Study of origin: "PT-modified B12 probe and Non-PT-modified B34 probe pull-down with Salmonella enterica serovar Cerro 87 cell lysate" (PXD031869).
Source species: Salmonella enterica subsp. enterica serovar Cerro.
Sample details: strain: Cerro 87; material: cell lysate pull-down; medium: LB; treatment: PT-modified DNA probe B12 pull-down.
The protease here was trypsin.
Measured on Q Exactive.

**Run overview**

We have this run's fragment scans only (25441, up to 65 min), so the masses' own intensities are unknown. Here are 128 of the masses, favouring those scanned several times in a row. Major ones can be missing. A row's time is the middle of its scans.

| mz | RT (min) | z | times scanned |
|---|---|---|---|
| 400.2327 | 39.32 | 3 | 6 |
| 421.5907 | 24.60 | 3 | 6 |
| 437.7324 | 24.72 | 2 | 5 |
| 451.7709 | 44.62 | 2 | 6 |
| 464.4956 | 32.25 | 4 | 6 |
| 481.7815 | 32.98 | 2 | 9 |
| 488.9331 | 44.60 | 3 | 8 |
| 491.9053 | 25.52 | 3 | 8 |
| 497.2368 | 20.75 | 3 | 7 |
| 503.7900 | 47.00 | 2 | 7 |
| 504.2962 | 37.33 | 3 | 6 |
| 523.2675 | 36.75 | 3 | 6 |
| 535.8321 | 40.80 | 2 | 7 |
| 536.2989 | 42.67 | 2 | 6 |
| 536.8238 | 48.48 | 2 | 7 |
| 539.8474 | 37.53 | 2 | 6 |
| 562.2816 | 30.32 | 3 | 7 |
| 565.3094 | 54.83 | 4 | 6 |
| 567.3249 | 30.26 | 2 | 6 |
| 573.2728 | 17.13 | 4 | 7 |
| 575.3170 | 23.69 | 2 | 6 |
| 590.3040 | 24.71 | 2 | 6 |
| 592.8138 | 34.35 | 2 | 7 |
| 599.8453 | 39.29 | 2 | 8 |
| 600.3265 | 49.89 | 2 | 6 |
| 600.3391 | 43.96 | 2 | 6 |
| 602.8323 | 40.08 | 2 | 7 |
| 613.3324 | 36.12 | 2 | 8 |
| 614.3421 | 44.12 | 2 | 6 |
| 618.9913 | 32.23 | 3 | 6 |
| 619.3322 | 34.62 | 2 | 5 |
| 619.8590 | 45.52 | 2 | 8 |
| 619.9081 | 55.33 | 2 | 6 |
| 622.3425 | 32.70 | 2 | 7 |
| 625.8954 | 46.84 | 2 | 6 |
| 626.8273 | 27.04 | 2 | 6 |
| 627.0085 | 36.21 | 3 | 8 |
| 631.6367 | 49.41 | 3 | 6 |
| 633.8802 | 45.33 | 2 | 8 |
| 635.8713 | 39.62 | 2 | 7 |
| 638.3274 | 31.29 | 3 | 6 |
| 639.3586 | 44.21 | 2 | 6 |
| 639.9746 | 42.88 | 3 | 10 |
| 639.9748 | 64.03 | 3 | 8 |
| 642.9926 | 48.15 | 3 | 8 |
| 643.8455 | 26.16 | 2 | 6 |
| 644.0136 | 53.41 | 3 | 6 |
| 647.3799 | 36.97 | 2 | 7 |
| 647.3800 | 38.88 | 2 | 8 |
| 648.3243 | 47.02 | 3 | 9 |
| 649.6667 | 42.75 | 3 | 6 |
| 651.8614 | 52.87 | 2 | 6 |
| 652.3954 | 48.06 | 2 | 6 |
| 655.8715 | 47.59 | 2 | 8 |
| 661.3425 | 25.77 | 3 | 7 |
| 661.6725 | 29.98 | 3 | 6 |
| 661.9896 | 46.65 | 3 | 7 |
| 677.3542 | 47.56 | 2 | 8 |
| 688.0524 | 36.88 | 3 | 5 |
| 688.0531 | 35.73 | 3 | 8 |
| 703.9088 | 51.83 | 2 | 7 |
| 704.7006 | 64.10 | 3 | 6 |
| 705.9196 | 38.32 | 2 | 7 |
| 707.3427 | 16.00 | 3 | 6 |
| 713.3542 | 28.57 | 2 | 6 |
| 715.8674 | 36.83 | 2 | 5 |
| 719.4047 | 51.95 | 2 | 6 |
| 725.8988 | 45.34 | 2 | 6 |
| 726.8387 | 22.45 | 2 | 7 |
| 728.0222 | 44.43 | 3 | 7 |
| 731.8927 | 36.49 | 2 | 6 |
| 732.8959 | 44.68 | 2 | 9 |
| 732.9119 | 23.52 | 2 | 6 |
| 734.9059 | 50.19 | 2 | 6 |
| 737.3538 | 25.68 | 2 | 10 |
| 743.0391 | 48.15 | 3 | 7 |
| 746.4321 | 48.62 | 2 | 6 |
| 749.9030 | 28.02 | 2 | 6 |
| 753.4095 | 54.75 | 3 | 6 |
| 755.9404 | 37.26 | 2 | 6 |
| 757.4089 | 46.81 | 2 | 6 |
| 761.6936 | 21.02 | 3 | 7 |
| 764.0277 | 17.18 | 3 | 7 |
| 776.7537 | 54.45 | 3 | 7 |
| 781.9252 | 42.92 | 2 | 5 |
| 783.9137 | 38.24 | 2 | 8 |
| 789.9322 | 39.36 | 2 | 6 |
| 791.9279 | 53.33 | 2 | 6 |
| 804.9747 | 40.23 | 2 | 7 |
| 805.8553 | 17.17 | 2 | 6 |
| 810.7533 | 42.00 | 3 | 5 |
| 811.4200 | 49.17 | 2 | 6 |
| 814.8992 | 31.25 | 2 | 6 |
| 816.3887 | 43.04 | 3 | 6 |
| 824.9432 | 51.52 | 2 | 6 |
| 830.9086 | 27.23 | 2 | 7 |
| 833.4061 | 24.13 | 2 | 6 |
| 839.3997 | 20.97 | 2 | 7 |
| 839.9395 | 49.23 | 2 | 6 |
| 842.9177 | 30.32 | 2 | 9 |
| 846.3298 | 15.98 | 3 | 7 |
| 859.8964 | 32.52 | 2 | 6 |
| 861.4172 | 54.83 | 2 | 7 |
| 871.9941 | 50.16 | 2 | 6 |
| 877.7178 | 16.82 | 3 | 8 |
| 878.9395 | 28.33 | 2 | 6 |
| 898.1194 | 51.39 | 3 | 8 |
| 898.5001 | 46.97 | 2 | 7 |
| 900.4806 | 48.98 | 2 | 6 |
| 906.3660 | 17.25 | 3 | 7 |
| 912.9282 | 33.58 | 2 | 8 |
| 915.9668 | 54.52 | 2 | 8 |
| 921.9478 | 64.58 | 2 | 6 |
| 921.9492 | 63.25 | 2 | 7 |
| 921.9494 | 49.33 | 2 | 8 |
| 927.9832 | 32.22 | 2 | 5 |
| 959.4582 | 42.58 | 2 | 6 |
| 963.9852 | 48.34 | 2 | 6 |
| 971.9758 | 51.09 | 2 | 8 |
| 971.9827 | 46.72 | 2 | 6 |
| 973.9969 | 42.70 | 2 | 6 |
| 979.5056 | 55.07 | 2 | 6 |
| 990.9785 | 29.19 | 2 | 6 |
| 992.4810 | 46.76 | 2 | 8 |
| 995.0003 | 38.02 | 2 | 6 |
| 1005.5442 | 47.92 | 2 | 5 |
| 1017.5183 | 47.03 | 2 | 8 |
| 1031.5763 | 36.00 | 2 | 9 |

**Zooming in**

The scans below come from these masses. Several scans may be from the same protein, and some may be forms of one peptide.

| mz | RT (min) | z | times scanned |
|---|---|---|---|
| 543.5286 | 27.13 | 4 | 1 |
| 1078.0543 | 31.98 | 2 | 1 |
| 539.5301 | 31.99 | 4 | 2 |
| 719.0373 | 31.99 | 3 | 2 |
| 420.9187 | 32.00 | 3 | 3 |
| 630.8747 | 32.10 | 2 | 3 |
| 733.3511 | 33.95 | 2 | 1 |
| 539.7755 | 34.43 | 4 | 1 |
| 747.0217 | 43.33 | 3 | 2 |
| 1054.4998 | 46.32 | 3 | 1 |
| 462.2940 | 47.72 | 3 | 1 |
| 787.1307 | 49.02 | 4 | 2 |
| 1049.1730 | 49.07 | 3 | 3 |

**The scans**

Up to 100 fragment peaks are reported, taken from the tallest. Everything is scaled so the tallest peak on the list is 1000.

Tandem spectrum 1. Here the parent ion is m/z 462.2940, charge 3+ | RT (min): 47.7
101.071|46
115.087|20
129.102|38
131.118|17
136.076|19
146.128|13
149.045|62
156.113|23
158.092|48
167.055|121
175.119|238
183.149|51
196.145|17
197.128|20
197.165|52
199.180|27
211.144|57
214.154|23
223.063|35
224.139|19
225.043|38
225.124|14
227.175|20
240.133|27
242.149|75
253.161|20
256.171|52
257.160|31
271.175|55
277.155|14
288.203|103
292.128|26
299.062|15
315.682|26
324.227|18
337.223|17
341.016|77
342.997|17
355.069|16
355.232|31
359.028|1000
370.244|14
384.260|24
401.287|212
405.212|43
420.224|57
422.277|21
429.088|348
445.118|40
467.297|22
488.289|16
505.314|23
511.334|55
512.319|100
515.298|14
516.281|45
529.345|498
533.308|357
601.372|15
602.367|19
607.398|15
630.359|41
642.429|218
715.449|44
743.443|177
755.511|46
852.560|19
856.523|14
Fragment ions: 175.119 is y(1) +R, 288.203 is y(2) +L, 401.287 is y(3) +L, 529.345 is y(4) +Q, 642.429 is y(5) +I, 755.511 is y(6) +L, 852.560 is y(7) +P, 257.160 is b(2) +KQ, 420.224 is b(3) +Y, 533.308 is b(4) +L, 630.359 is b(5) +P, 315.682 is b(5)^2, 743.443 is b(6) +L, 856.523 is b(7) +I, 158.092 is y(1)-NH3, 271.175 is y(2)-NH3, 384.260 is y(3)-NH3, 511.334 is y(4)-H2O, 512.319 is y(4)-NH3, 240.133 is b(2)-NH3, 515.298 is b(4)-H2O, 516.281 is b(4)-NH3, 505.314 is a(4), 602.367 is a(5), 715.449 is a(6), 183.149 is int(LP-CO), 199.180 is int(LI-CO), 211.144 is int(LP), 214.154 is int(IQ-CO), 227.175 is int(LI), 242.149 is int(IQ), 277.155 is int(YL), 292.128 is int(QY), 324.227 is int(LPL), 355.232 is int(LIQ), 405.212 is int(QYL), 101.071 is imm. Q, 136.076 is imm. Y
Candidate peptides:
1. KQYLPLIQLLR	0.99
Protein: Exopolyphosphatase (ppx, P0A269)

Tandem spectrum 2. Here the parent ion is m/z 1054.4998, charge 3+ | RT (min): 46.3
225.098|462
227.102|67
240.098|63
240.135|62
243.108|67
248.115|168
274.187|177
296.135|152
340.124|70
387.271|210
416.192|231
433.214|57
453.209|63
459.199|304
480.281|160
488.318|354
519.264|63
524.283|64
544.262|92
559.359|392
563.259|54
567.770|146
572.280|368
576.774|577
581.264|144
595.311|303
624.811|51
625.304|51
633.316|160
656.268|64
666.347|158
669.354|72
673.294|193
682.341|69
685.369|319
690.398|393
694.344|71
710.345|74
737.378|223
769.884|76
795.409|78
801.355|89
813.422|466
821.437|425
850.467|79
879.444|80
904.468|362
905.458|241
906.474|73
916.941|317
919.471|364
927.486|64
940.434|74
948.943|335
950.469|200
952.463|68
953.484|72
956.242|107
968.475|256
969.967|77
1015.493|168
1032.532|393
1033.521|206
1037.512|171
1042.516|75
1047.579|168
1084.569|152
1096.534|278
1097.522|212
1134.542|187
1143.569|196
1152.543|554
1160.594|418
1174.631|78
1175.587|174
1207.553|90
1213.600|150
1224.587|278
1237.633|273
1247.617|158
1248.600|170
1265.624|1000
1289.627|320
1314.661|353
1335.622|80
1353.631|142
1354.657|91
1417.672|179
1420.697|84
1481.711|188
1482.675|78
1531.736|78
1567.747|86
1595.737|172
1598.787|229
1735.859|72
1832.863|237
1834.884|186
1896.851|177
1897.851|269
Fragment ions: 274.187 is y(2) +VR, 387.271 is y(3) +L, 488.318 is y(4) +T, 559.359 is y(5) +A, 690.398 is y(6) +M, 821.437 is y(7) +M, 968.475 is y(8) +M[Oxidation], 1096.534 is y(9) +Q, 1224.587 is y(10) +Q, 1353.631 is y(11) +E, 1481.711 is y(12) +Q, 1595.737 is y(13) +N, 1896.851 is y(16) +PGF, 948.943 is y(16)^2, 225.098 is b(2) +HS, 296.135 is b(3) +A, 459.199 is b(4) +Y, 572.280 is b(5) +I, 685.369 is b(6) +L, 813.422 is b(7) +Q, 950.469 is b(8) +H, 1037.512 is b(9) +S, 519.264 is b(9)^2, 1152.543 is b(10) +D, 576.774 is b(10)^2, 1265.624 is b(11) +L, 633.316 is b(11)^2, 710.345 is b(13)^2 +PG, 1097.522 is b(19)^2, 904.468 is y(8)-CH4SO, 1032.532 is y(9)-CH4SO, 1160.594 is y(10)-CH4SO, 1207.553 is y(10)-NH3, 1289.627 is y(11)-CH4SO, 1335.622 is y(11)-H2O, 1531.736 is y(13)-CH4SO, 916.941 is y(16)-CH4SO^2, 940.434 is y(16)-NH3^2, 795.409 is b(7)-H2O, 1134.542 is b(10)-H2O, 567.770 is b(10)-H2O^2, 1247.617 is b(11)-H2O, 1248.600 is b(11)-NH3, 624.811 is b(11)-NH3^2, 1237.633 is a(11), 243.108 is int(NQ), 340.124 is int(HSD), 416.192 is int(PGFN), 453.209 is int(HSDL), 673.294 is int(PGFNQE), 1897.851 is y(16) 13C
Candidate peptides:
1. HSAYILQHSDLPGFNQEQQM[Oxidation]MMATLVR	0.95
Protein: Exopolyphosphatase (ppx, P0A269)

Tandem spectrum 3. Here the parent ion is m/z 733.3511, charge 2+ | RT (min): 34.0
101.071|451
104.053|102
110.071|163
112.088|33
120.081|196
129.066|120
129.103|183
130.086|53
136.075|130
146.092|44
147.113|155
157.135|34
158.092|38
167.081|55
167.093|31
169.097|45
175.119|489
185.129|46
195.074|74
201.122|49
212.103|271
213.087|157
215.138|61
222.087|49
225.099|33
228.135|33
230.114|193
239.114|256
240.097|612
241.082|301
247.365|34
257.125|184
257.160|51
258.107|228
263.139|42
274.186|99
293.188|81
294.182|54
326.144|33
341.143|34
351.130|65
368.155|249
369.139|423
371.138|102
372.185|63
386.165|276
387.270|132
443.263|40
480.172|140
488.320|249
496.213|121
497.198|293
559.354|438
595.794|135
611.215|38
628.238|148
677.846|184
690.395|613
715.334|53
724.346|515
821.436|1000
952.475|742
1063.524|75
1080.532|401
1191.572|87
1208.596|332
Compared with scan 2, the neutral mass is about 1695.79 Da lighter. Recurring here: scan 2's y(2), y(3), y(4), y(5), y(6) and y(7).
Fragment ions: 175.119 is y(1) +R, 274.186 is y(2) +V, 387.270 is y(3) +L, 488.320 is y(4) +T, 559.354 is y(5) +A, 690.395 is y(6) +M, 821.436 is y(7) +M, 952.475 is y(8) +M, 1080.532 is y(9) +Q, 1208.596 is y(10) +Q, 258.107 is b(2) +QE, 386.165 is b(3) +Q, 158.092 is y(1)-NH3, 257.160 is y(2)-NH3, 1191.572 is y(10)-NH3, 595.794 is y(10)-H2O^2, 240.097 is b(2)-H2O, 241.082 is b(2)-NH3, 368.155 is b(3)-H2O, 369.139 is b(3)-NH3, 496.213 is b(4)-H2O, 497.198 is b(4)-NH3, 628.238 is b(5)-NH3, 101.071 is a(1), 230.114 is a(2), 724.346 is parent-H2O^2, 215.138 is int(TL), 257.125 is int(QQ), 104.053 is imm. M
Candidate peptides:
1. QEQQMMMATLVR	0.99
Protein: Exopolyphosphatase (ppx, P0A269)

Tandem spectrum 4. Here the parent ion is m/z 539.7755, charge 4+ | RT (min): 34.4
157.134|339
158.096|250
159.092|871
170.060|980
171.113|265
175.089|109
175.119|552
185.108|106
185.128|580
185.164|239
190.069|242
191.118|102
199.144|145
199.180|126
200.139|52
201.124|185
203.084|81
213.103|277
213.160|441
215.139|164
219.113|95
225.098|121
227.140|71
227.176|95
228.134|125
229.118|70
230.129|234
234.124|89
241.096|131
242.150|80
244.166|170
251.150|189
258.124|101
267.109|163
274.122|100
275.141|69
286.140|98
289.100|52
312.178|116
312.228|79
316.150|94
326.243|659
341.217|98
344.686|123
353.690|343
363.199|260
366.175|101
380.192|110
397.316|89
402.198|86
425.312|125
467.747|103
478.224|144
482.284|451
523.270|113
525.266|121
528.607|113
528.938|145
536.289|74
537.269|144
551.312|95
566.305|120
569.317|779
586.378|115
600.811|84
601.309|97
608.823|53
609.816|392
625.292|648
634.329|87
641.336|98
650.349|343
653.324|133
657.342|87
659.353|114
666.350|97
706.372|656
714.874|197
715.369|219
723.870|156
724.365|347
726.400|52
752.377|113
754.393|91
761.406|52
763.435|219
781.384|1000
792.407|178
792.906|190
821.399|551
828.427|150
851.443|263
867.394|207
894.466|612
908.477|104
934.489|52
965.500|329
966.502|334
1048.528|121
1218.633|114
Fragment ions: 175.119 is y(1) +R, 312.178 is y(2) +H, 482.284 is y(4) +GL, 569.317 is y(5) +S, 706.372 is y(6) +H, 353.690 is y(6)^2, 821.399 is y(7) +N[Deamidated], 934.489 is y(8) +I, 467.747 is y(8)^2, 1048.528 is y(9) +N, 1218.633 is y(11) +GL, 609.816 is y(11)^2, 659.353 is y(12)^2 +V, 723.870 is y(13)^2 +E, 792.407 is y(14)^2 +H, 528.607 is y(14)^3, 566.305 is y(15)^3 +L, 657.342 is y(18)^3 +AAM, 258.124 is b(2) +WA, 344.686 is y(6)-H2O^2, 402.198 is y(7)-H2O^2, 600.811 is y(11)-H2O^2, 601.309 is y(11)-NH3^2, 650.349 is y(12)-H2O^2, 714.874 is y(13)-H2O^2, 715.369 is y(13)-NH3^2, 230.129 is a(2), 274.122 is int(AAM), 286.140 is int(EVG), 341.217 is int(LNI), 366.175 is int(HEV), 380.192 is int(LHE), 159.092 is imm. W, 528.938 is y(14)^3 13C, 792.906 is y(14)^2 13C
Candidate peptides:
1. WAAMLHEVGLNIN[Deamidated]HSGLHR	0.99
Protein: Exopolyphosphatase (ppx, P0A269)

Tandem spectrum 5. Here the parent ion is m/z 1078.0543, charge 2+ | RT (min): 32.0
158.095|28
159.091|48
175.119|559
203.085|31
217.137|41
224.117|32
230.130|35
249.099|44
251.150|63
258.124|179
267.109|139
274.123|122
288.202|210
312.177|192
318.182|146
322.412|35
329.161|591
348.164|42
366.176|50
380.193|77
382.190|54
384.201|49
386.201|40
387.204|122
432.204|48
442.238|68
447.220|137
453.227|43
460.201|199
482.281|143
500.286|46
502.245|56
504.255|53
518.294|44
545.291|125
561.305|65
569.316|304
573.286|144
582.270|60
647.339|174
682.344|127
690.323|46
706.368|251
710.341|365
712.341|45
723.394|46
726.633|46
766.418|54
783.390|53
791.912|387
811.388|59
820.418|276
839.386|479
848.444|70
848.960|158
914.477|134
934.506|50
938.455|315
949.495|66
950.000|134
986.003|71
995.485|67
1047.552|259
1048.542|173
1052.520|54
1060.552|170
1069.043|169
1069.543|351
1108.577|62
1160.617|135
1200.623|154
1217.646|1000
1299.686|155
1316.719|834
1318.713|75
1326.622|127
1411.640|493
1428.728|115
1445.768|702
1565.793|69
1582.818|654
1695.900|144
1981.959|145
Relative to scan 4, the neutral mass is about 0.98 Da lighter. The peaks in common include scan 4's b(2), y(1), y(2), y(4), y(5) and y(6). Shifted by that mass, divided by the ion's charge: that scan's y(7) to 820.418, y(9) to 1047.552, y(11) to 1217.646, y(14)^2 to 791.912.
Fragment ions: 175.119 is y(1) +R, 312.177 is y(2) +H, 482.281 is y(4) +GL, 569.316 is y(5) +S, 706.368 is y(6) +H, 820.418 is y(7) +N, 1047.552 is y(9) +NI, 1160.617 is y(10) +L, 1217.646 is y(11) +G, 1316.719 is y(12) +V, 1445.768 is y(13) +E, 1582.818 is y(14) +H, 791.912 is y(14)^2, 1695.900 is y(15) +L, 949.495 is y(17)^2 +AM, 258.124 is b(2) +WA, 329.161 is b(3) +A, 460.201 is b(4) +M, 573.286 is b(5) +L, 710.341 is b(6) +H, 839.386 is b(7) +E, 938.455 is b(8) +V, 995.485 is b(9) +G, 158.095 is y(1)-NH3, 1200.623 is y(11)-NH3, 1299.686 is y(12)-NH3, 1428.728 is y(13)-NH3, 1565.793 is y(14)-NH3, 230.130 is a(2), 432.204 is a(4), 545.291 is a(5), 811.388 is a(7), 1069.043 is parent-H2O^2, 1069.543 is parent-NH3^2, 203.085 is int(AM), 249.099 is int(HE-H2O), 251.150 is int(LH), 267.109 is int(HE), 274.123 is int(AAM), 348.164 is int(HEV-H2O), 366.176 is int(HEV), 380.193 is int(LHE), 382.190 is int(MLH), 387.204 is int(AAML), 453.227 is int(AMLH), 159.091 is imm. W, 950.000 is y(17)^2 13C
Candidate peptides:
1. WAAMLHEVGLNINHSGLHR	0.99
Protein: Exopolyphosphatase (ppx, P0A269)

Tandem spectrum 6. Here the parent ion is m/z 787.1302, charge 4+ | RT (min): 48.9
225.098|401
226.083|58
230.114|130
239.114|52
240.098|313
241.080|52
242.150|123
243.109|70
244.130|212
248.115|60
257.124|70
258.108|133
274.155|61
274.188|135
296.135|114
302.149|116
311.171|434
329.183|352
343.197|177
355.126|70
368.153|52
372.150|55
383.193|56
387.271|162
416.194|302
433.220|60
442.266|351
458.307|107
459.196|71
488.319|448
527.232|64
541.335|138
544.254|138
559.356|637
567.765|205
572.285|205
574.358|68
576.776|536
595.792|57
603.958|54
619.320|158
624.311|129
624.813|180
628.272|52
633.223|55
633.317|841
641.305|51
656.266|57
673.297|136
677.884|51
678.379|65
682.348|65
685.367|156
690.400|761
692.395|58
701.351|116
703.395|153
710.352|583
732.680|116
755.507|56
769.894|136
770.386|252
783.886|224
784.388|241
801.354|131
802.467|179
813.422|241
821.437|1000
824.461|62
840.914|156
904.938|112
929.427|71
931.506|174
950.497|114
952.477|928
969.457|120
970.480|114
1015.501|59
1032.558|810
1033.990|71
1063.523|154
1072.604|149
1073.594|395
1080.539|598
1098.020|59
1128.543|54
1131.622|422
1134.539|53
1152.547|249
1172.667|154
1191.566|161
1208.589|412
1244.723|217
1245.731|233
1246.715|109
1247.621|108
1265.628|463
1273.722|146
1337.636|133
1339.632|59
Compared with scan 2, the neutral mass is about 15.99 Da lighter. Recurring here: that scan's b(11)^2, b(13)^2, y(2), y(3), y(4), y(5), y(6) and y(7). Moved by the same mass: that scan's y(8) to 952.477, y(9) to 1080.539, y(10) to 1208.589, y(11) to 1337.636.
Fragment ions: 274.188 is y(2) +VR, 387.271 is y(3) +L, 488.319 is y(4) +T, 559.356 is y(5) +A, 690.400 is y(6) +M, 821.437 is y(7) +M, 952.477 is y(8) +M, 1080.539 is y(9) +Q, 1208.589 is y(10) +Q, 1337.636 is y(11) +E, 225.098 is b(2) +HS, 296.135 is b(3) +A, 459.196 is b(4) +Y, 572.285 is b(5) +I, 685.367 is b(6) +L, 813.422 is b(7) +Q, 1152.547 is b(10) +HSD, 576.776 is b(10)^2, 1265.628 is b(11) +L, 633.317 is b(11)^2, 710.352 is b(13)^2 +PG, 783.886 is b(14)^2 +F, 840.914 is b(15)^2 +N, 904.938 is b(16)^2 +Q, 969.457 is b(17)^2 +E, 1191.566 is y(10)-NH3, 595.792 is y(10)-H2O^2, 1134.539 is b(10)-H2O, 567.765 is b(10)-H2O^2, 1247.621 is b(11)-H2O, 624.311 is b(11)-H2O^2, 701.351 is b(13)-H2O^2, 230.114 is int(QE-CO), 240.098 is int(QE-H2O), 242.150 is int(LQ), 243.109 is int(NQ), 257.124 is int(QQ), 258.108 is int(QE), 302.149 is int(PGF), 372.150 is int(NQE), 383.193 is int(DLPG), 416.194 is int(PGFN), 544.254 is int(PGFNQ), 673.297 is int(PGFNQE), 624.813 is b(11)-H2O^2 13C, 784.388 is b(14)^2 13C
Candidate peptides:
1. HSAYILQHSDLPGFNQEQQMMMATLVR	0.99
Protein: Exopolyphosphatase (ppx, P0A269)

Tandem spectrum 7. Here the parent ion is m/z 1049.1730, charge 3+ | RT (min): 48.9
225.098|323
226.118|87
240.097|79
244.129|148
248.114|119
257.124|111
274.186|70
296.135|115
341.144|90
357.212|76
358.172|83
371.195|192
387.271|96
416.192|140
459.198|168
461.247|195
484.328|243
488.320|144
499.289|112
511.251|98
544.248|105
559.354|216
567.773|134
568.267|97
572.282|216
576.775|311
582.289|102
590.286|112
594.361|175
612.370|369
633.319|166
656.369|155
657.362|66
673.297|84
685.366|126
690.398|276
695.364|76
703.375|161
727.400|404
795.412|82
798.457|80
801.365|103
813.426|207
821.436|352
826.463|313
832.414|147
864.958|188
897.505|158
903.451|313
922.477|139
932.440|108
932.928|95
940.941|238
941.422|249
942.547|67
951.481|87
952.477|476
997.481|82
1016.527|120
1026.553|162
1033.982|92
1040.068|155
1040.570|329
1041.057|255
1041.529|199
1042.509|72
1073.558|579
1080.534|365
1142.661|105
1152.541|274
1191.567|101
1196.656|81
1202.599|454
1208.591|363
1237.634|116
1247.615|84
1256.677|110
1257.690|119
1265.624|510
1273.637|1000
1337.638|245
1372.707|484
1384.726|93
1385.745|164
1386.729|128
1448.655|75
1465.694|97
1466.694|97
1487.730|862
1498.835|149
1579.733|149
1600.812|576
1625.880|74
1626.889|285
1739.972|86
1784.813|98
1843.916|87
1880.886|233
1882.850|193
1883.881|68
Same neutral mass as scan 6, in a different charge state and at about the same time. Recurring here: scan 6's y(4), y(5), y(6), y(7), y(8), y(9), y(10) and y(11).
Fragment ions: 274.186 is y(2) +VR, 387.271 is y(3) +L, 488.320 is y(4) +T, 559.354 is y(5) +A, 690.398 is y(6) +M, 821.436 is y(7) +M, 952.477 is y(8) +M, 1080.534 is y(9) +Q, 1208.591 is y(10) +Q, 1337.638 is y(11) +E, 1465.694 is y(12) +Q, 1579.733 is y(13) +N, 1880.886 is y(16) +PGF, 940.941 is y(16)^2, 997.481 is y(17)^2 +L, 225.098 is b(2) +HS, 296.135 is b(3) +A, 459.198 is b(4) +Y, 572.282 is b(5) +I, 685.366 is b(6) +L, 813.426 is b(7) +Q, 1152.541 is b(10) +HSD, 576.775 is b(10)^2, 1265.624 is b(11) +L, 633.319 is b(11)^2, 1191.567 is y(10)-NH3, 1448.655 is y(12)-NH3, 932.440 is y(16)-NH3^2, 795.412 is b(7)-H2O, 567.773 is b(10)-H2O^2, 568.267 is b(10)-NH3^2, 1247.615 is b(11)-H2O, 1237.634 is a(11), 416.192 is int(PGFN), 544.248 is int(PGFNQ), 673.297 is int(PGFNQE), 1466.694 is y(12) 13C
Candidate peptides:
1. HSAYILQHSDLPGFNQEQQMMMATLVR	0.99
Protein: Exopolyphosphatase (ppx, P0A269)
Probably mixed in: AALDKLDVAEGLAELEGSAAR (2+), giving 371.195 is b(4), 461.247 is y(5), 499.289 is b(5), 590.286 is y(6), 612.370 is b(6), 703.375 is y(7), 727.400 is b(7), 826.463 is b(8), 832.414 is y(8), 897.505 is b(9), 903.451 is y(9), 1073.558 is y(11), 1196.656 is b(12), 1202.599 is y(12), 1273.637 is y(13), 1372.707 is y(14), 1487.730 is y(15), 1600.812 is y(16)

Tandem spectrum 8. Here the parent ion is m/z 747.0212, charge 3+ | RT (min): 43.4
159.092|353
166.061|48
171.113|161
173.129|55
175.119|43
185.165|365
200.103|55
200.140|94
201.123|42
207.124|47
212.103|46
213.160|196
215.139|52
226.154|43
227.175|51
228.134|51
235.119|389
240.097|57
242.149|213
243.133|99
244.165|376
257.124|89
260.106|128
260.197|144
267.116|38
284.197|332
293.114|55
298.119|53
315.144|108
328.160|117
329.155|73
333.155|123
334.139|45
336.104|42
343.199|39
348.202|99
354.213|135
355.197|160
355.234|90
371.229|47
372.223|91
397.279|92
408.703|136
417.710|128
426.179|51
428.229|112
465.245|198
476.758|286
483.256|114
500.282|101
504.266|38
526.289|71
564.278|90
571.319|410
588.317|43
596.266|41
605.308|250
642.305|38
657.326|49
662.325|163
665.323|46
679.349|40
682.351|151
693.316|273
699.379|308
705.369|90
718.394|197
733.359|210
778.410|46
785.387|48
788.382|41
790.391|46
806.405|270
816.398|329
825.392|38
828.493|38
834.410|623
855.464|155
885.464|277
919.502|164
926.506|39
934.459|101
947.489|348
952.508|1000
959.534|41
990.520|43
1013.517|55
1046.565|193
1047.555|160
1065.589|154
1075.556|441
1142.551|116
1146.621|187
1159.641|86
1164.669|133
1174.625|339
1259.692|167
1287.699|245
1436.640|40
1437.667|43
Fragment ions: 244.165 is y(2) +PK, 372.223 is y(3) +Q, 500.282 is y(4) +Q, 571.319 is y(5) +A, 699.379 is y(6) +Q, 885.464 is y(7) +W, 1013.517 is y(8) +Q, 1142.551 is y(9) +E, 213.160 is b(2) +VL, 226.154 is y(2)-H2O, 354.213 is y(3)-H2O, 355.197 is y(3)-NH3, 483.256 is y(4)-NH3, 682.351 is y(6)-NH3, 526.289 is b(5)-H2O, 657.326 is b(6)-H2O, 785.387 is b(7)-H2O, 185.165 is a(2), 328.160 is int(QAQ), 159.092 is imm. W
Candidate peptides:
1. VLETTMQMYEQWQAQQPK	0.99
Protein: Exopolyphosphatase (ppx, P0A269)
Probably mixed in: RGDYLGATIQVIPHITDEIK (3+), giving 260.197 is y(2), 329.155 is b(3), 504.266 is y(4), 662.325 is b(6), 718.394 is y(6), 733.359 is b(7), 834.410 is b(8), 947.489 is b(9), 952.508 is y(8), 1065.589 is y(9), 1075.556 is b(10), 1174.625 is b(11), 1287.699 is b(12)

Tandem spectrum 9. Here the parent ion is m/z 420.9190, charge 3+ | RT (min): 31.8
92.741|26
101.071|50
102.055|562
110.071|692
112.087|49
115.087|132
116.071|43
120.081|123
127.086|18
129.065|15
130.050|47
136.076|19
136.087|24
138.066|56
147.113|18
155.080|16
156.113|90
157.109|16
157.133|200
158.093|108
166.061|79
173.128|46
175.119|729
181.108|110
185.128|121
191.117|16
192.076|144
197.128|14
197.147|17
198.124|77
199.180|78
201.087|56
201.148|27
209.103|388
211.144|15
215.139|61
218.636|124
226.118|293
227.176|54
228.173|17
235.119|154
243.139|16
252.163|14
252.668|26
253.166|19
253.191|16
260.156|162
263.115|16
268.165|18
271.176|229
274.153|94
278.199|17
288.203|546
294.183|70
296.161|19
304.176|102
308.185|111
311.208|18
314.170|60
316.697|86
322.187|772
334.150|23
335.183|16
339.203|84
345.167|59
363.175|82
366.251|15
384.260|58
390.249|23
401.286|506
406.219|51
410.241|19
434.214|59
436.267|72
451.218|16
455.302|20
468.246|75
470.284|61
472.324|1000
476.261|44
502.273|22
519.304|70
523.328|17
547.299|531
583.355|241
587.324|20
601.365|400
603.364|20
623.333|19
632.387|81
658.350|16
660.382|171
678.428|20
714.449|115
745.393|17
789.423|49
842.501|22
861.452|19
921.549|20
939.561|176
Fragment ions: 175.119 is y(1) +R, 288.203 is y(2) +L, 401.286 is y(3) +L, 201.148 is y(3)^2, 472.324 is y(4) +A, 601.365 is y(5) +E, 714.449 is y(6) +L, 842.501 is y(7) +Q, 939.561 is y(8) +P, 470.284 is y(8)^2, 185.128 is b(2) +LA, 322.187 is b(3) +H, 547.299 is b(5) +PQ, 274.153 is b(5)^2, 660.382 is b(6) +L, 789.423 is b(7) +E, 157.109 is y(1)-H2O, 158.093 is y(1)-NH3, 271.176 is y(2)-NH3, 384.260 is y(3)-NH3, 455.302 is y(4)-NH3, 583.355 is y(5)-H2O, 921.549 is y(8)-H2O, 304.176 is b(3)-H2O, 157.133 is a(2), 519.304 is a(5), 632.387 is a(6), 181.108 is int(AH-CO), 198.124 is int(PQ-CO), 199.180 is int(LL-CO), 201.087 is int(EA), 209.103 is int(AH), 226.118 is int(PQ), 227.176 is int(LL), 235.119 is int(HP), 296.161 is int(LEA-H2O), 314.170 is int(LEA), 339.203 is int(PQL), 363.175 is int(HPQ), 434.214 is int(AHPQ), 468.246 is int(PQLE), 476.261 is int(HPQL), 101.071 is imm. Q, 102.055 is imm. E, 110.071 is imm. H, 112.087 is imm. R-NH3
Candidate peptides:
1. LAHPQLEALLR	0.99
Protein: Exopolyphosphatase (ppx, P0A269)

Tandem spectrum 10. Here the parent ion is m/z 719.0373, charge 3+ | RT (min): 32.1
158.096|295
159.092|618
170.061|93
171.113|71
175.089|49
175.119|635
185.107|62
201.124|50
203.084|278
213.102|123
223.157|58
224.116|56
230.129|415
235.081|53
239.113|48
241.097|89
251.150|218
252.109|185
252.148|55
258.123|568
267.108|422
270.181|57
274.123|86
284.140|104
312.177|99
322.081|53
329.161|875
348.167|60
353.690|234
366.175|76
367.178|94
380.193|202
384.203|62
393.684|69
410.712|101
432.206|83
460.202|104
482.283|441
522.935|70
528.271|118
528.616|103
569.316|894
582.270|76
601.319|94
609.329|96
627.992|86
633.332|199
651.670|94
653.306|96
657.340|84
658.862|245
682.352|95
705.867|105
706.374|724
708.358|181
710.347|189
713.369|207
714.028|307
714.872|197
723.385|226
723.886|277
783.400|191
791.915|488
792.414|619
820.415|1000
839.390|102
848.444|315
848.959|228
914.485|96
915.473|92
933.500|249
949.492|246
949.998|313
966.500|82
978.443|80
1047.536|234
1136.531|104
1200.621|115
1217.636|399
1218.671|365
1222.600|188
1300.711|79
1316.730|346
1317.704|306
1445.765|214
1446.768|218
Same neutral mass as scan 5, in a different charge state and at about the same time. Recurring here: scan 5's y(6), y(7), y(9), y(11), y(12), y(13), y(14)^2 and y(17)^2.
Fragment ions: 175.119 is y(1) +R, 312.177 is y(2) +H, 482.283 is y(4) +GL, 569.316 is y(5) +S, 706.374 is y(6) +H, 353.690 is y(6)^2, 820.415 is y(7) +N, 410.712 is y(7)^2, 933.500 is y(8) +I, 1047.536 is y(9) +N, 1217.636 is y(11) +GL, 609.329 is y(11)^2, 1316.730 is y(12) +V, 658.862 is y(12)^2, 1445.765 is y(13) +E, 723.385 is y(13)^2, 791.915 is y(14)^2 +H, 949.492 is y(17)^2 +AML, 633.332 is y(17)^3, 258.123 is b(2) +WA, 329.161 is b(3) +A, 460.202 is b(4) +M, 710.347 is b(6) +LH, 839.390 is b(7) +E, 1222.600 is b(11), 1200.621 is y(11)-NH3, 714.872 is y(13)-NH3^2, 783.400 is y(14)-NH3^2, 230.129 is a(2), 432.206 is a(4), 682.352 is a(6), 713.369 is parent-NH3^3, 171.113 is int(GL), 175.089 is int(AM-CO), 203.084 is int(AM), 223.157 is int(LH-CO), 224.116 is int(NH-CO), 239.113 is int(HE-CO), 251.150 is int(LH), 252.109 is int(NH), 267.108 is int(HE), 270.181 is int(VGL), 274.123 is int(AAM), 348.167 is int(HEV-H2O), 366.175 is int(HEV), 380.193 is int(LHE), 159.092 is imm. W, 723.886 is y(13)^2 13C, 792.414 is y(14)^2 13C, 949.998 is y(17)^2 13C, 1446.768 is y(13) 13C
Candidate peptides:
1. WAAMLHEVGLNINHSGLHR	0.99
Protein: Exopolyphosphatase (ppx, P0A269)

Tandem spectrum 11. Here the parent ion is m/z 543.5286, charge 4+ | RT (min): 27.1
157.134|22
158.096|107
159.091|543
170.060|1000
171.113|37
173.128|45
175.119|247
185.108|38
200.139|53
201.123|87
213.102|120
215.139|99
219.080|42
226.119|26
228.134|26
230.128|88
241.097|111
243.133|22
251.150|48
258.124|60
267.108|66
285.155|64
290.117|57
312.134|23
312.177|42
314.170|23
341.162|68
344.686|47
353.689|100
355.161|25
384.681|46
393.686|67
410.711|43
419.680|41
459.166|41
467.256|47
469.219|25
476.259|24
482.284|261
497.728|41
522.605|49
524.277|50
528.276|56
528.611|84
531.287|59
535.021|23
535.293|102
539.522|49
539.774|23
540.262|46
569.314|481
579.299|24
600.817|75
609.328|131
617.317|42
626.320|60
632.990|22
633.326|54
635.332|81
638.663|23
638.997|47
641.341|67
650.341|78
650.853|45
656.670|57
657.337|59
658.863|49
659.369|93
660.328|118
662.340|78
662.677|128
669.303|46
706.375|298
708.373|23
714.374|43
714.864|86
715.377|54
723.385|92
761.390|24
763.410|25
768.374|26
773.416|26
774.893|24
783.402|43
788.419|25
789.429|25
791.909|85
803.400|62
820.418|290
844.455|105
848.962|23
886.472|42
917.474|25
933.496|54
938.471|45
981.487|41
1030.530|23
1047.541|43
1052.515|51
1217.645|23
Relative to scan 5, the neutral mass is about 15.99 Da heavier. Recurring here: scan 5's y(2), y(4), y(5), y(6), y(7), y(9), y(11) and y(14)^2.
Fragment ions: 175.119 is y(1) +R, 312.177 is y(2) +H, 482.284 is y(4) +GL, 569.314 is y(5) +S, 706.375 is y(6) +H, 353.689 is y(6)^2, 820.418 is y(7) +N, 410.711 is y(7)^2, 933.496 is y(8) +I, 467.256 is y(8)^2, 1047.541 is y(9) +N, 524.277 is y(9)^2, 1217.645 is y(11) +GL, 609.328 is y(11)^2, 658.863 is y(12)^2 +V, 723.385 is y(13)^2 +E, 791.909 is y(14)^2 +H, 528.276 is y(14)^3, 638.663 is y(17)^3 +AM[Oxidation]L, 662.340 is y(18)^3 +A, 258.124 is b(2) +WA, 344.686 is y(6)-H2O^2, 803.400 is y(7)-NH3, 1030.530 is y(9)-NH3, 600.817 is y(11)-NH3^2, 650.341 is y(12)-NH3^2, 714.374 is y(13)-H2O^2, 714.864 is y(13)-NH3^2, 783.402 is y(14)-NH3^2, 230.128 is a(2), 171.113 is int(GL), 200.139 is int(LN-CO), 219.080 is int(AM[Oxidation]), 228.134 is int(LN), 251.150 is int(LH), 267.108 is int(HE), 285.155 is int(GLN), 290.117 is int(AAM[Oxidation]), 469.219 is int(AM[Oxidation]LH), 159.091 is imm. W, 528.611 is y(14)^3 13C, 638.997 is y(17)^3 13C, 662.677 is y(18)^3 13C
Candidate peptides:
1. WAAM[Oxidation]LHEVGLNINHSGLHR	0.99
Protein: Exopolyphosphatase (ppx, P0A269)

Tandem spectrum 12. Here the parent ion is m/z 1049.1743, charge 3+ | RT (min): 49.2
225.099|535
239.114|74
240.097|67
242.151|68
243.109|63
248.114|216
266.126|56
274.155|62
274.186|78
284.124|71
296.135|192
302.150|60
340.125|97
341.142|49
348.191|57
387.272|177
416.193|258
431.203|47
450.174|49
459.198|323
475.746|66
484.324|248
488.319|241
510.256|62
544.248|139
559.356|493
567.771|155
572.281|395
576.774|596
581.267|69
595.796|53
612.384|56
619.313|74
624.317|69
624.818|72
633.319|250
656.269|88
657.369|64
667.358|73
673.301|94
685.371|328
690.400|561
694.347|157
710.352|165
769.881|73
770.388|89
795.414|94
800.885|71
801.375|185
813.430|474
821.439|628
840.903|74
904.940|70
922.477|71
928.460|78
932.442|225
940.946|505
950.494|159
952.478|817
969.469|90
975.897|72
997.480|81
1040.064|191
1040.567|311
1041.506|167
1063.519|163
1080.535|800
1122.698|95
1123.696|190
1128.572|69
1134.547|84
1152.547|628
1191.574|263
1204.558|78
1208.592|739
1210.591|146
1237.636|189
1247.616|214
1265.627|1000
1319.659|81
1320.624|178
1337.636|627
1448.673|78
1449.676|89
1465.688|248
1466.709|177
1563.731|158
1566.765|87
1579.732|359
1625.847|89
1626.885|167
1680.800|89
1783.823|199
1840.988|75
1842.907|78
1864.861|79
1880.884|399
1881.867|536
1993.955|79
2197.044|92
Same precursor as scan 7 and at about the same time. The peaks in common include that scan's y(9), y(10), y(11), y(12), y(13), y(16), y(16)^2 and y(17)^2.
Fragment ions: 274.186 is y(2) +VR, 387.272 is y(3) +L, 488.319 is y(4) +T, 559.356 is y(5) +A, 690.400 is y(6) +M, 821.439 is y(7) +M, 952.478 is y(8) +M, 1080.535 is y(9) +Q, 1208.592 is y(10) +Q, 1337.636 is y(11) +E, 1465.688 is y(12) +Q, 1579.732 is y(13) +N, 1783.823 is y(15) +GF, 1880.884 is y(16) +P, 940.946 is y(16)^2, 1993.955 is y(17) +L, 997.480 is y(17)^2, 225.099 is b(2) +HS, 296.135 is b(3) +A, 459.198 is b(4) +Y, 572.281 is b(5) +I, 685.371 is b(6) +L, 813.430 is b(7) +Q, 950.494 is b(8) +H, 475.746 is b(8)^2, 1152.547 is b(10) +SD, 576.774 is b(10)^2, 1265.627 is b(11) +L, 633.319 is b(11)^2, 710.352 is b(13)^2 +PG, 1566.765 is b(14) +F, 1680.800 is b(15) +N, 840.903 is b(15)^2, 904.940 is b(16)^2 +Q, 969.469 is b(17)^2 +E, 1063.519 is y(9)-NH3, 1191.574 is y(10)-NH3, 595.796 is y(10)-H2O^2, 1320.624 is y(11)-NH3, 1448.673 is y(12)-NH3, 932.442 is y(16)-NH3^2, 667.358 is b(6)-H2O, 795.414 is b(7)-H2O, 510.256 is b(9)-H2O^2, 1134.547 is b(10)-H2O, 567.771 is b(10)-H2O^2, 1247.616 is b(11)-H2O, 624.317 is b(11)-H2O^2, 431.203 is a(4), 657.369 is a(6), 1237.636 is a(11), 242.151 is int(LQ), 243.109 is int(NQ), 266.126 is int(QH), 302.150 is int(PGF), 340.125 is int(HSD), 348.191 is int(AYI), 416.193 is int(PGFN), 544.248 is int(PGFNQ), 624.818 is b(11)-H2O^2 13C, 1449.676 is y(12)-NH3 13C
Candidate peptides:
1. HSAYILQHSDLPGFNQEQQMMMATLVR	0.99
Protein: Exopolyphosphatase (ppx, P0A269)

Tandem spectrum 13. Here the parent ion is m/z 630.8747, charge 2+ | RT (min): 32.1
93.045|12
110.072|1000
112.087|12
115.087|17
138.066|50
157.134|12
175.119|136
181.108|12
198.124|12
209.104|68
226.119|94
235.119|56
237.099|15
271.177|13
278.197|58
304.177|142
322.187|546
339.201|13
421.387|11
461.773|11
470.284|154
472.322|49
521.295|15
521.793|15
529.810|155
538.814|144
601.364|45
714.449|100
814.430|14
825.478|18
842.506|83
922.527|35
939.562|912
Same neutral mass as scan 9, in a different charge state and at about the same time. Shared peaks include scan 9's b(3), y(1), y(4), y(5), y(6), y(7), y(8) and y(8)^2.
Fragment ions: 175.119 is y(1) +R, 472.322 is y(4) +ALL, 601.364 is y(5) +E, 714.449 is y(6) +L, 842.506 is y(7) +Q, 939.562 is y(8) +P, 470.284 is y(8)^2, 538.814 is y(9)^2 +H, 322.187 is b(3) +LAH, 271.177 is y(2)-NH3, 825.478 is y(7)-NH3, 922.527 is y(8)-NH3, 461.773 is y(8)-NH3^2, 529.810 is y(9)-H2O^2, 304.177 is b(3)-H2O, 157.134 is a(2), 181.108 is int(AH-CO), 198.124 is int(PQ-CO), 209.104 is int(AH), 226.119 is int(PQ), 235.119 is int(HP), 339.201 is int(PQL), 110.072 is imm. H, 112.087 is imm. R-NH3
Candidate peptides:
1. LAHPQLEALLR	0.99
Protein: Exopolyphosphatase (ppx, P0A269)

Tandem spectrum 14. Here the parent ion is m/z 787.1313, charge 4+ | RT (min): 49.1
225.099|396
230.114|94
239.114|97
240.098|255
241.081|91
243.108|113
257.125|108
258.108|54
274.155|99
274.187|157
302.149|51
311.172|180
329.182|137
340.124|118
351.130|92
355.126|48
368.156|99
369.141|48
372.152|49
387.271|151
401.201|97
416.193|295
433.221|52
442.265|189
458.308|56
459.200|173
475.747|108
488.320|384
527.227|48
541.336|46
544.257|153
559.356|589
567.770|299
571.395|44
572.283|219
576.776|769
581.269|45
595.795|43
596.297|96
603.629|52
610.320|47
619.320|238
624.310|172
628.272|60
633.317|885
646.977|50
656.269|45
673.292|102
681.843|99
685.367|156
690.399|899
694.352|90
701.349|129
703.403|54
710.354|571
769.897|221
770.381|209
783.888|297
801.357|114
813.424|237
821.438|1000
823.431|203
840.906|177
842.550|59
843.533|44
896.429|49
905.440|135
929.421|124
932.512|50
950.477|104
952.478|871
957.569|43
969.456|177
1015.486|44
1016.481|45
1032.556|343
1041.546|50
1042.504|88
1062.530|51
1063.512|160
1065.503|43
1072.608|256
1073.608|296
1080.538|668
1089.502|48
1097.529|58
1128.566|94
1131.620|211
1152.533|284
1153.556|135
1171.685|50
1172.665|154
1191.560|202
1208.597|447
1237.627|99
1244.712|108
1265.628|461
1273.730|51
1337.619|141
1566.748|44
The same neutral mass as scan 7, in a different charge state and at about the same time. Shared peaks include that scan's y(3), y(4), y(5), y(6), y(7), y(8), y(9) and y(10).
Fragment ions: 274.187 is y(2) +VR, 387.271 is y(3) +L, 488.320 is y(4) +T, 559.356 is y(5) +A, 690.399 is y(6) +M, 821.438 is y(7) +M, 952.478 is y(8) +M, 1080.538 is y(9) +Q, 1208.597 is y(10) +Q, 225.099 is b(2) +HS, 459.200 is b(4) +AY, 572.283 is b(5) +I, 685.367 is b(6) +L, 813.424 is b(7) +Q, 950.477 is b(8) +H, 475.747 is b(8)^2, 1152.533 is b(10) +SD, 576.776 is b(10)^2, 1265.628 is b(11) +L, 633.317 is b(11)^2, 681.843 is b(12)^2 +P, 710.354 is b(13)^2 +G, 783.888 is b(14)^2 +F, 840.906 is b(15)^2 +N, 603.629 is b(16)^3 +Q, 969.456 is b(17)^2 +E, 1097.529 is b(19)^2 +QQ, 1062.530 is y(9)-H2O, 1063.512 is y(9)-NH3, 1191.560 is y(10)-NH3, 595.795 is y(10)-H2O^2, 1089.502 is y(19)-H2O^2, 567.770 is b(10)-H2O^2, 624.310 is b(11)-H2O^2, 701.349 is b(13)-H2O^2, 1237.627 is a(11), 230.114 is int(QE-CO), 240.098 is int(QE-H2O), 243.108 is int(NQ), 257.125 is int(QQ), 258.108 is int(QE), 302.149 is int(PGF), 340.124 is int(HSD), 372.152 is int(NQE), 416.193 is int(PGFN), 673.292 is int(PGFNQE)
Candidate peptides:
1. HSAYILQHSDLPGFNQEQQMMMATLVR	0.99
Protein: Exopolyphosphatase (ppx, P0A269)

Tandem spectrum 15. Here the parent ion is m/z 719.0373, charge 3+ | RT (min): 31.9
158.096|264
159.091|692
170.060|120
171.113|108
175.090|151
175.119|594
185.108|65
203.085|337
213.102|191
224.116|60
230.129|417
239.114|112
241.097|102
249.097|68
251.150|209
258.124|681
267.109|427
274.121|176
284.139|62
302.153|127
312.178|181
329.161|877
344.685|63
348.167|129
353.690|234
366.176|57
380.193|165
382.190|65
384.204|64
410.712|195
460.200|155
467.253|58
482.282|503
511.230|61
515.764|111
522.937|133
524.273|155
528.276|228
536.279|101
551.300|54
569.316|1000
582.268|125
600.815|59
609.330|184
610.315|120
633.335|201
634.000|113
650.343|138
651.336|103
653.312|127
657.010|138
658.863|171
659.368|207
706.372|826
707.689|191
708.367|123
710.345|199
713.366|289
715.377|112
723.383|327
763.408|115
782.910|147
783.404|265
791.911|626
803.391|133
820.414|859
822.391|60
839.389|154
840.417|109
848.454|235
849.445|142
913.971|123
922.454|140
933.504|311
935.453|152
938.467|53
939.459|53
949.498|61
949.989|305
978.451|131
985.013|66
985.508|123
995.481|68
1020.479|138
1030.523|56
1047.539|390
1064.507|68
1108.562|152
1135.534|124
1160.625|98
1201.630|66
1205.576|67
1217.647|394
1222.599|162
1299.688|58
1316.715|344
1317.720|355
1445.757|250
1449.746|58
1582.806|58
The same precursor as scan 10 and at about the same time. Recurring here: that scan's y(11)^2, y(12), y(12)^2, y(13), y(13)^2, y(14)^2, y(17)^2 and y(17)^3.
Fragment ions: 175.119 is y(1) +R, 312.178 is y(2) +H, 482.282 is y(4) +GL, 569.316 is y(5) +S, 706.372 is y(6) +H, 353.690 is y(6)^2, 820.414 is y(7) +N, 410.712 is y(7)^2, 933.504 is y(8) +I, 467.253 is y(8)^2, 1047.539 is y(9) +N, 524.273 is y(9)^2, 1160.625 is y(10) +L, 1217.647 is y(11) +G, 609.330 is y(11)^2, 1316.715 is y(12) +V, 658.863 is y(12)^2, 1445.757 is y(13) +E, 723.383 is y(13)^2, 1582.806 is y(14) +H, 791.911 is y(14)^2, 848.454 is y(15)^2 +L, 913.971 is y(16)^2 +M, 949.498 is y(17)^2 +A, 633.335 is y(17)^3, 985.013 is y(18)^2 +A, 657.010 is y(18)^3, 258.124 is b(2) +WA, 329.161 is b(3) +A, 460.200 is b(4) +M, 710.345 is b(6) +LH, 839.389 is b(7) +E, 995.481 is b(9) +VG, 1108.562 is b(10) +L, 1222.599 is b(11) +N, 1449.746 is b(13) +IN, 922.454 is b(17)^2, 551.300 is y(5)-H2O, 344.685 is y(6)-H2O^2, 803.391 is y(7)-NH3, 1030.523 is y(9)-NH3, 515.764 is y(9)-NH3^2, 600.815 is y(11)-NH3^2, 1299.688 is y(12)-NH3, 650.343 is y(12)-NH3^2, 782.910 is y(14)-H2O^2, 783.404 is y(14)-NH3^2, 1205.576 is b(11)-NH3, 230.129 is a(2), 713.366 is parent-NH3^3, 171.113 is int(GL), 175.090 is int(AM-CO), 203.085 is int(AM), 239.114 is int(HE-CO), 249.097 is int(HE-H2O), 251.150 is int(LH), 267.109 is int(HE), 274.121 is int(AAM), 348.167 is int(HEV-H2O), 366.176 is int(HEV), 380.193 is int(LHE), 382.190 is int(MLH), 511.230 is int(MLHE), 159.091 is imm. W, 659.368 is y(12)^2 13C, 985.508 is y(18)^2 13C, 1317.720 is y(12) 13C
Candidate peptides:
1. WAAMLHEVGLNINHSGLHR	0.99
Protein: Exopolyphosphatase (ppx, P0A269)

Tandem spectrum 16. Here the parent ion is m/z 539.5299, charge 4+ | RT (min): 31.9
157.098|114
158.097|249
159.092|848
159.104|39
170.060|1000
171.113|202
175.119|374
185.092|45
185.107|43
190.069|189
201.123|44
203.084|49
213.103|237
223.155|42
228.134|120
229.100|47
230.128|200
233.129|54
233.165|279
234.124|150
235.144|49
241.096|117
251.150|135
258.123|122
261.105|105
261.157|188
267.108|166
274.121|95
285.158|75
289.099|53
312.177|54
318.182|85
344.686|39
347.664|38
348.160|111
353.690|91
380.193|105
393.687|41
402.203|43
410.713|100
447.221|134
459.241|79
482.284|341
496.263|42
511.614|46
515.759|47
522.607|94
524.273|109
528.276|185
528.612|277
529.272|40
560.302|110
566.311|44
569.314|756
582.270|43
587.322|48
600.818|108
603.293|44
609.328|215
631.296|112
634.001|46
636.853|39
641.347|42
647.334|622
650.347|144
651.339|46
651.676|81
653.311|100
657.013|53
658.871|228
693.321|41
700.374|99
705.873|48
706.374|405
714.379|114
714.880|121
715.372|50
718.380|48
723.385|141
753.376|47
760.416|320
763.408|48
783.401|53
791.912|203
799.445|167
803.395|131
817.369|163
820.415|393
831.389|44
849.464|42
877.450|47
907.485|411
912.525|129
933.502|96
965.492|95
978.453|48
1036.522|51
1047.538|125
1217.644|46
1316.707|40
The same neutral mass as scan 10, at another charge and at about the same time. Recurring here: that scan's y(8), y(9), y(11), y(11)^2, y(12), y(12)^2, y(13)^2 and y(14)^2.
Fragment ions: 175.119 is y(1) +R, 312.177 is y(2) +H, 482.284 is y(4) +GL, 569.314 is y(5) +S, 285.158 is y(5)^2, 706.374 is y(6) +H, 353.690 is y(6)^2, 820.415 is y(7) +N, 410.713 is y(7)^2, 933.502 is y(8) +I, 1047.538 is y(9) +N, 524.273 is y(9)^2, 1217.644 is y(11) +GL, 609.328 is y(11)^2, 1316.707 is y(12) +V, 658.871 is y(12)^2, 723.385 is y(13)^2 +E, 791.912 is y(14)^2 +H, 528.276 is y(14)^3, 657.013 is y(18)^3, 258.123 is b(2) +WA, 233.129 is y(4)-NH3^2, 344.686 is y(6)-H2O^2, 803.395 is y(7)-NH3, 402.203 is y(7)-NH3^2, 515.759 is y(9)-NH3^2, 600.818 is y(11)-NH3^2, 650.347 is y(12)-NH3^2, 714.379 is y(13)-H2O^2, 714.880 is y(13)-NH3^2, 783.401 is y(14)-NH3^2, 603.293 is b(11)-NH3^2, 230.128 is a(2), 157.098 is int(VG), 203.084 is int(AM), 223.155 is int(LH-CO), 228.134 is int(LN), 251.150 is int(LH), 267.108 is int(HE), 274.121 is int(AAM), 380.193 is int(LHE), 159.092 is imm. W, 528.612 is y(14)^3 13C
Candidate peptides:
1. WAAMLHEVGLNINHSGLHR	0.99
Protein: Exopolyphosphatase (ppx, P0A269)
Probably mixed in: AVFLSLNADK (2+), giving 171.113 is b(2), 318.182 is b(3), 447.221 is y(4), 560.302 is y(5), 647.334 is y(6), 760.416 is y(7), 907.485 is y(8)

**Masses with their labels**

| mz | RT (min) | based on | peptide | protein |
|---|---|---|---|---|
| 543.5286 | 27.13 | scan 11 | WAAM[Oxidation]LHEVGLNINHSGLHR | ppx |
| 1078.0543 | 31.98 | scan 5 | WAAMLHEVGLNINHSGLHR | ppx |
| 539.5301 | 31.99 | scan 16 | WAAMLHEVGLNINHSGLHR | ppx |
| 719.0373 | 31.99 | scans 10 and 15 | WAAMLHEVGLNINHSGLHR | ppx |
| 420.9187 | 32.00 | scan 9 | LAHPQLEALLR | ppx |
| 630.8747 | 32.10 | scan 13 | LAHPQLEALLR | ppx |
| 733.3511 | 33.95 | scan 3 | QEQQMMMATLVR | ppx |
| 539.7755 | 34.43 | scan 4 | WAAMLHEVGLNIN[Deamidated]HSGLHR | ppx |
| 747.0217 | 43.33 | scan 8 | VLETTMQMYEQWQAQQPK | ppx |
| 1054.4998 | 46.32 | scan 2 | HSAYILQHSDLPGFNQEQQM[Oxidation]MMATLVR | ppx |
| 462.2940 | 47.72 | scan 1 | KQYLPLIQLLR | ppx |
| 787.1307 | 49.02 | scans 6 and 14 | HSAYILQHSDLPGFNQEQQMMMATLVR | ppx |
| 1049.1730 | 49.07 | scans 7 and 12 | HSAYILQHSDLPGFNQEQQMMMATLVR | ppx |

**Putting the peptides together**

- Scans 1, 2, 3, 4, 5, 6, 7, 8, 9, 10, 11, 12, 13, 14, 15 and 16: 6 peptides of Exopolyphosphatase (ppx, P0A269). These scans cover residues 336-410 and 430-440 of its 513 residues.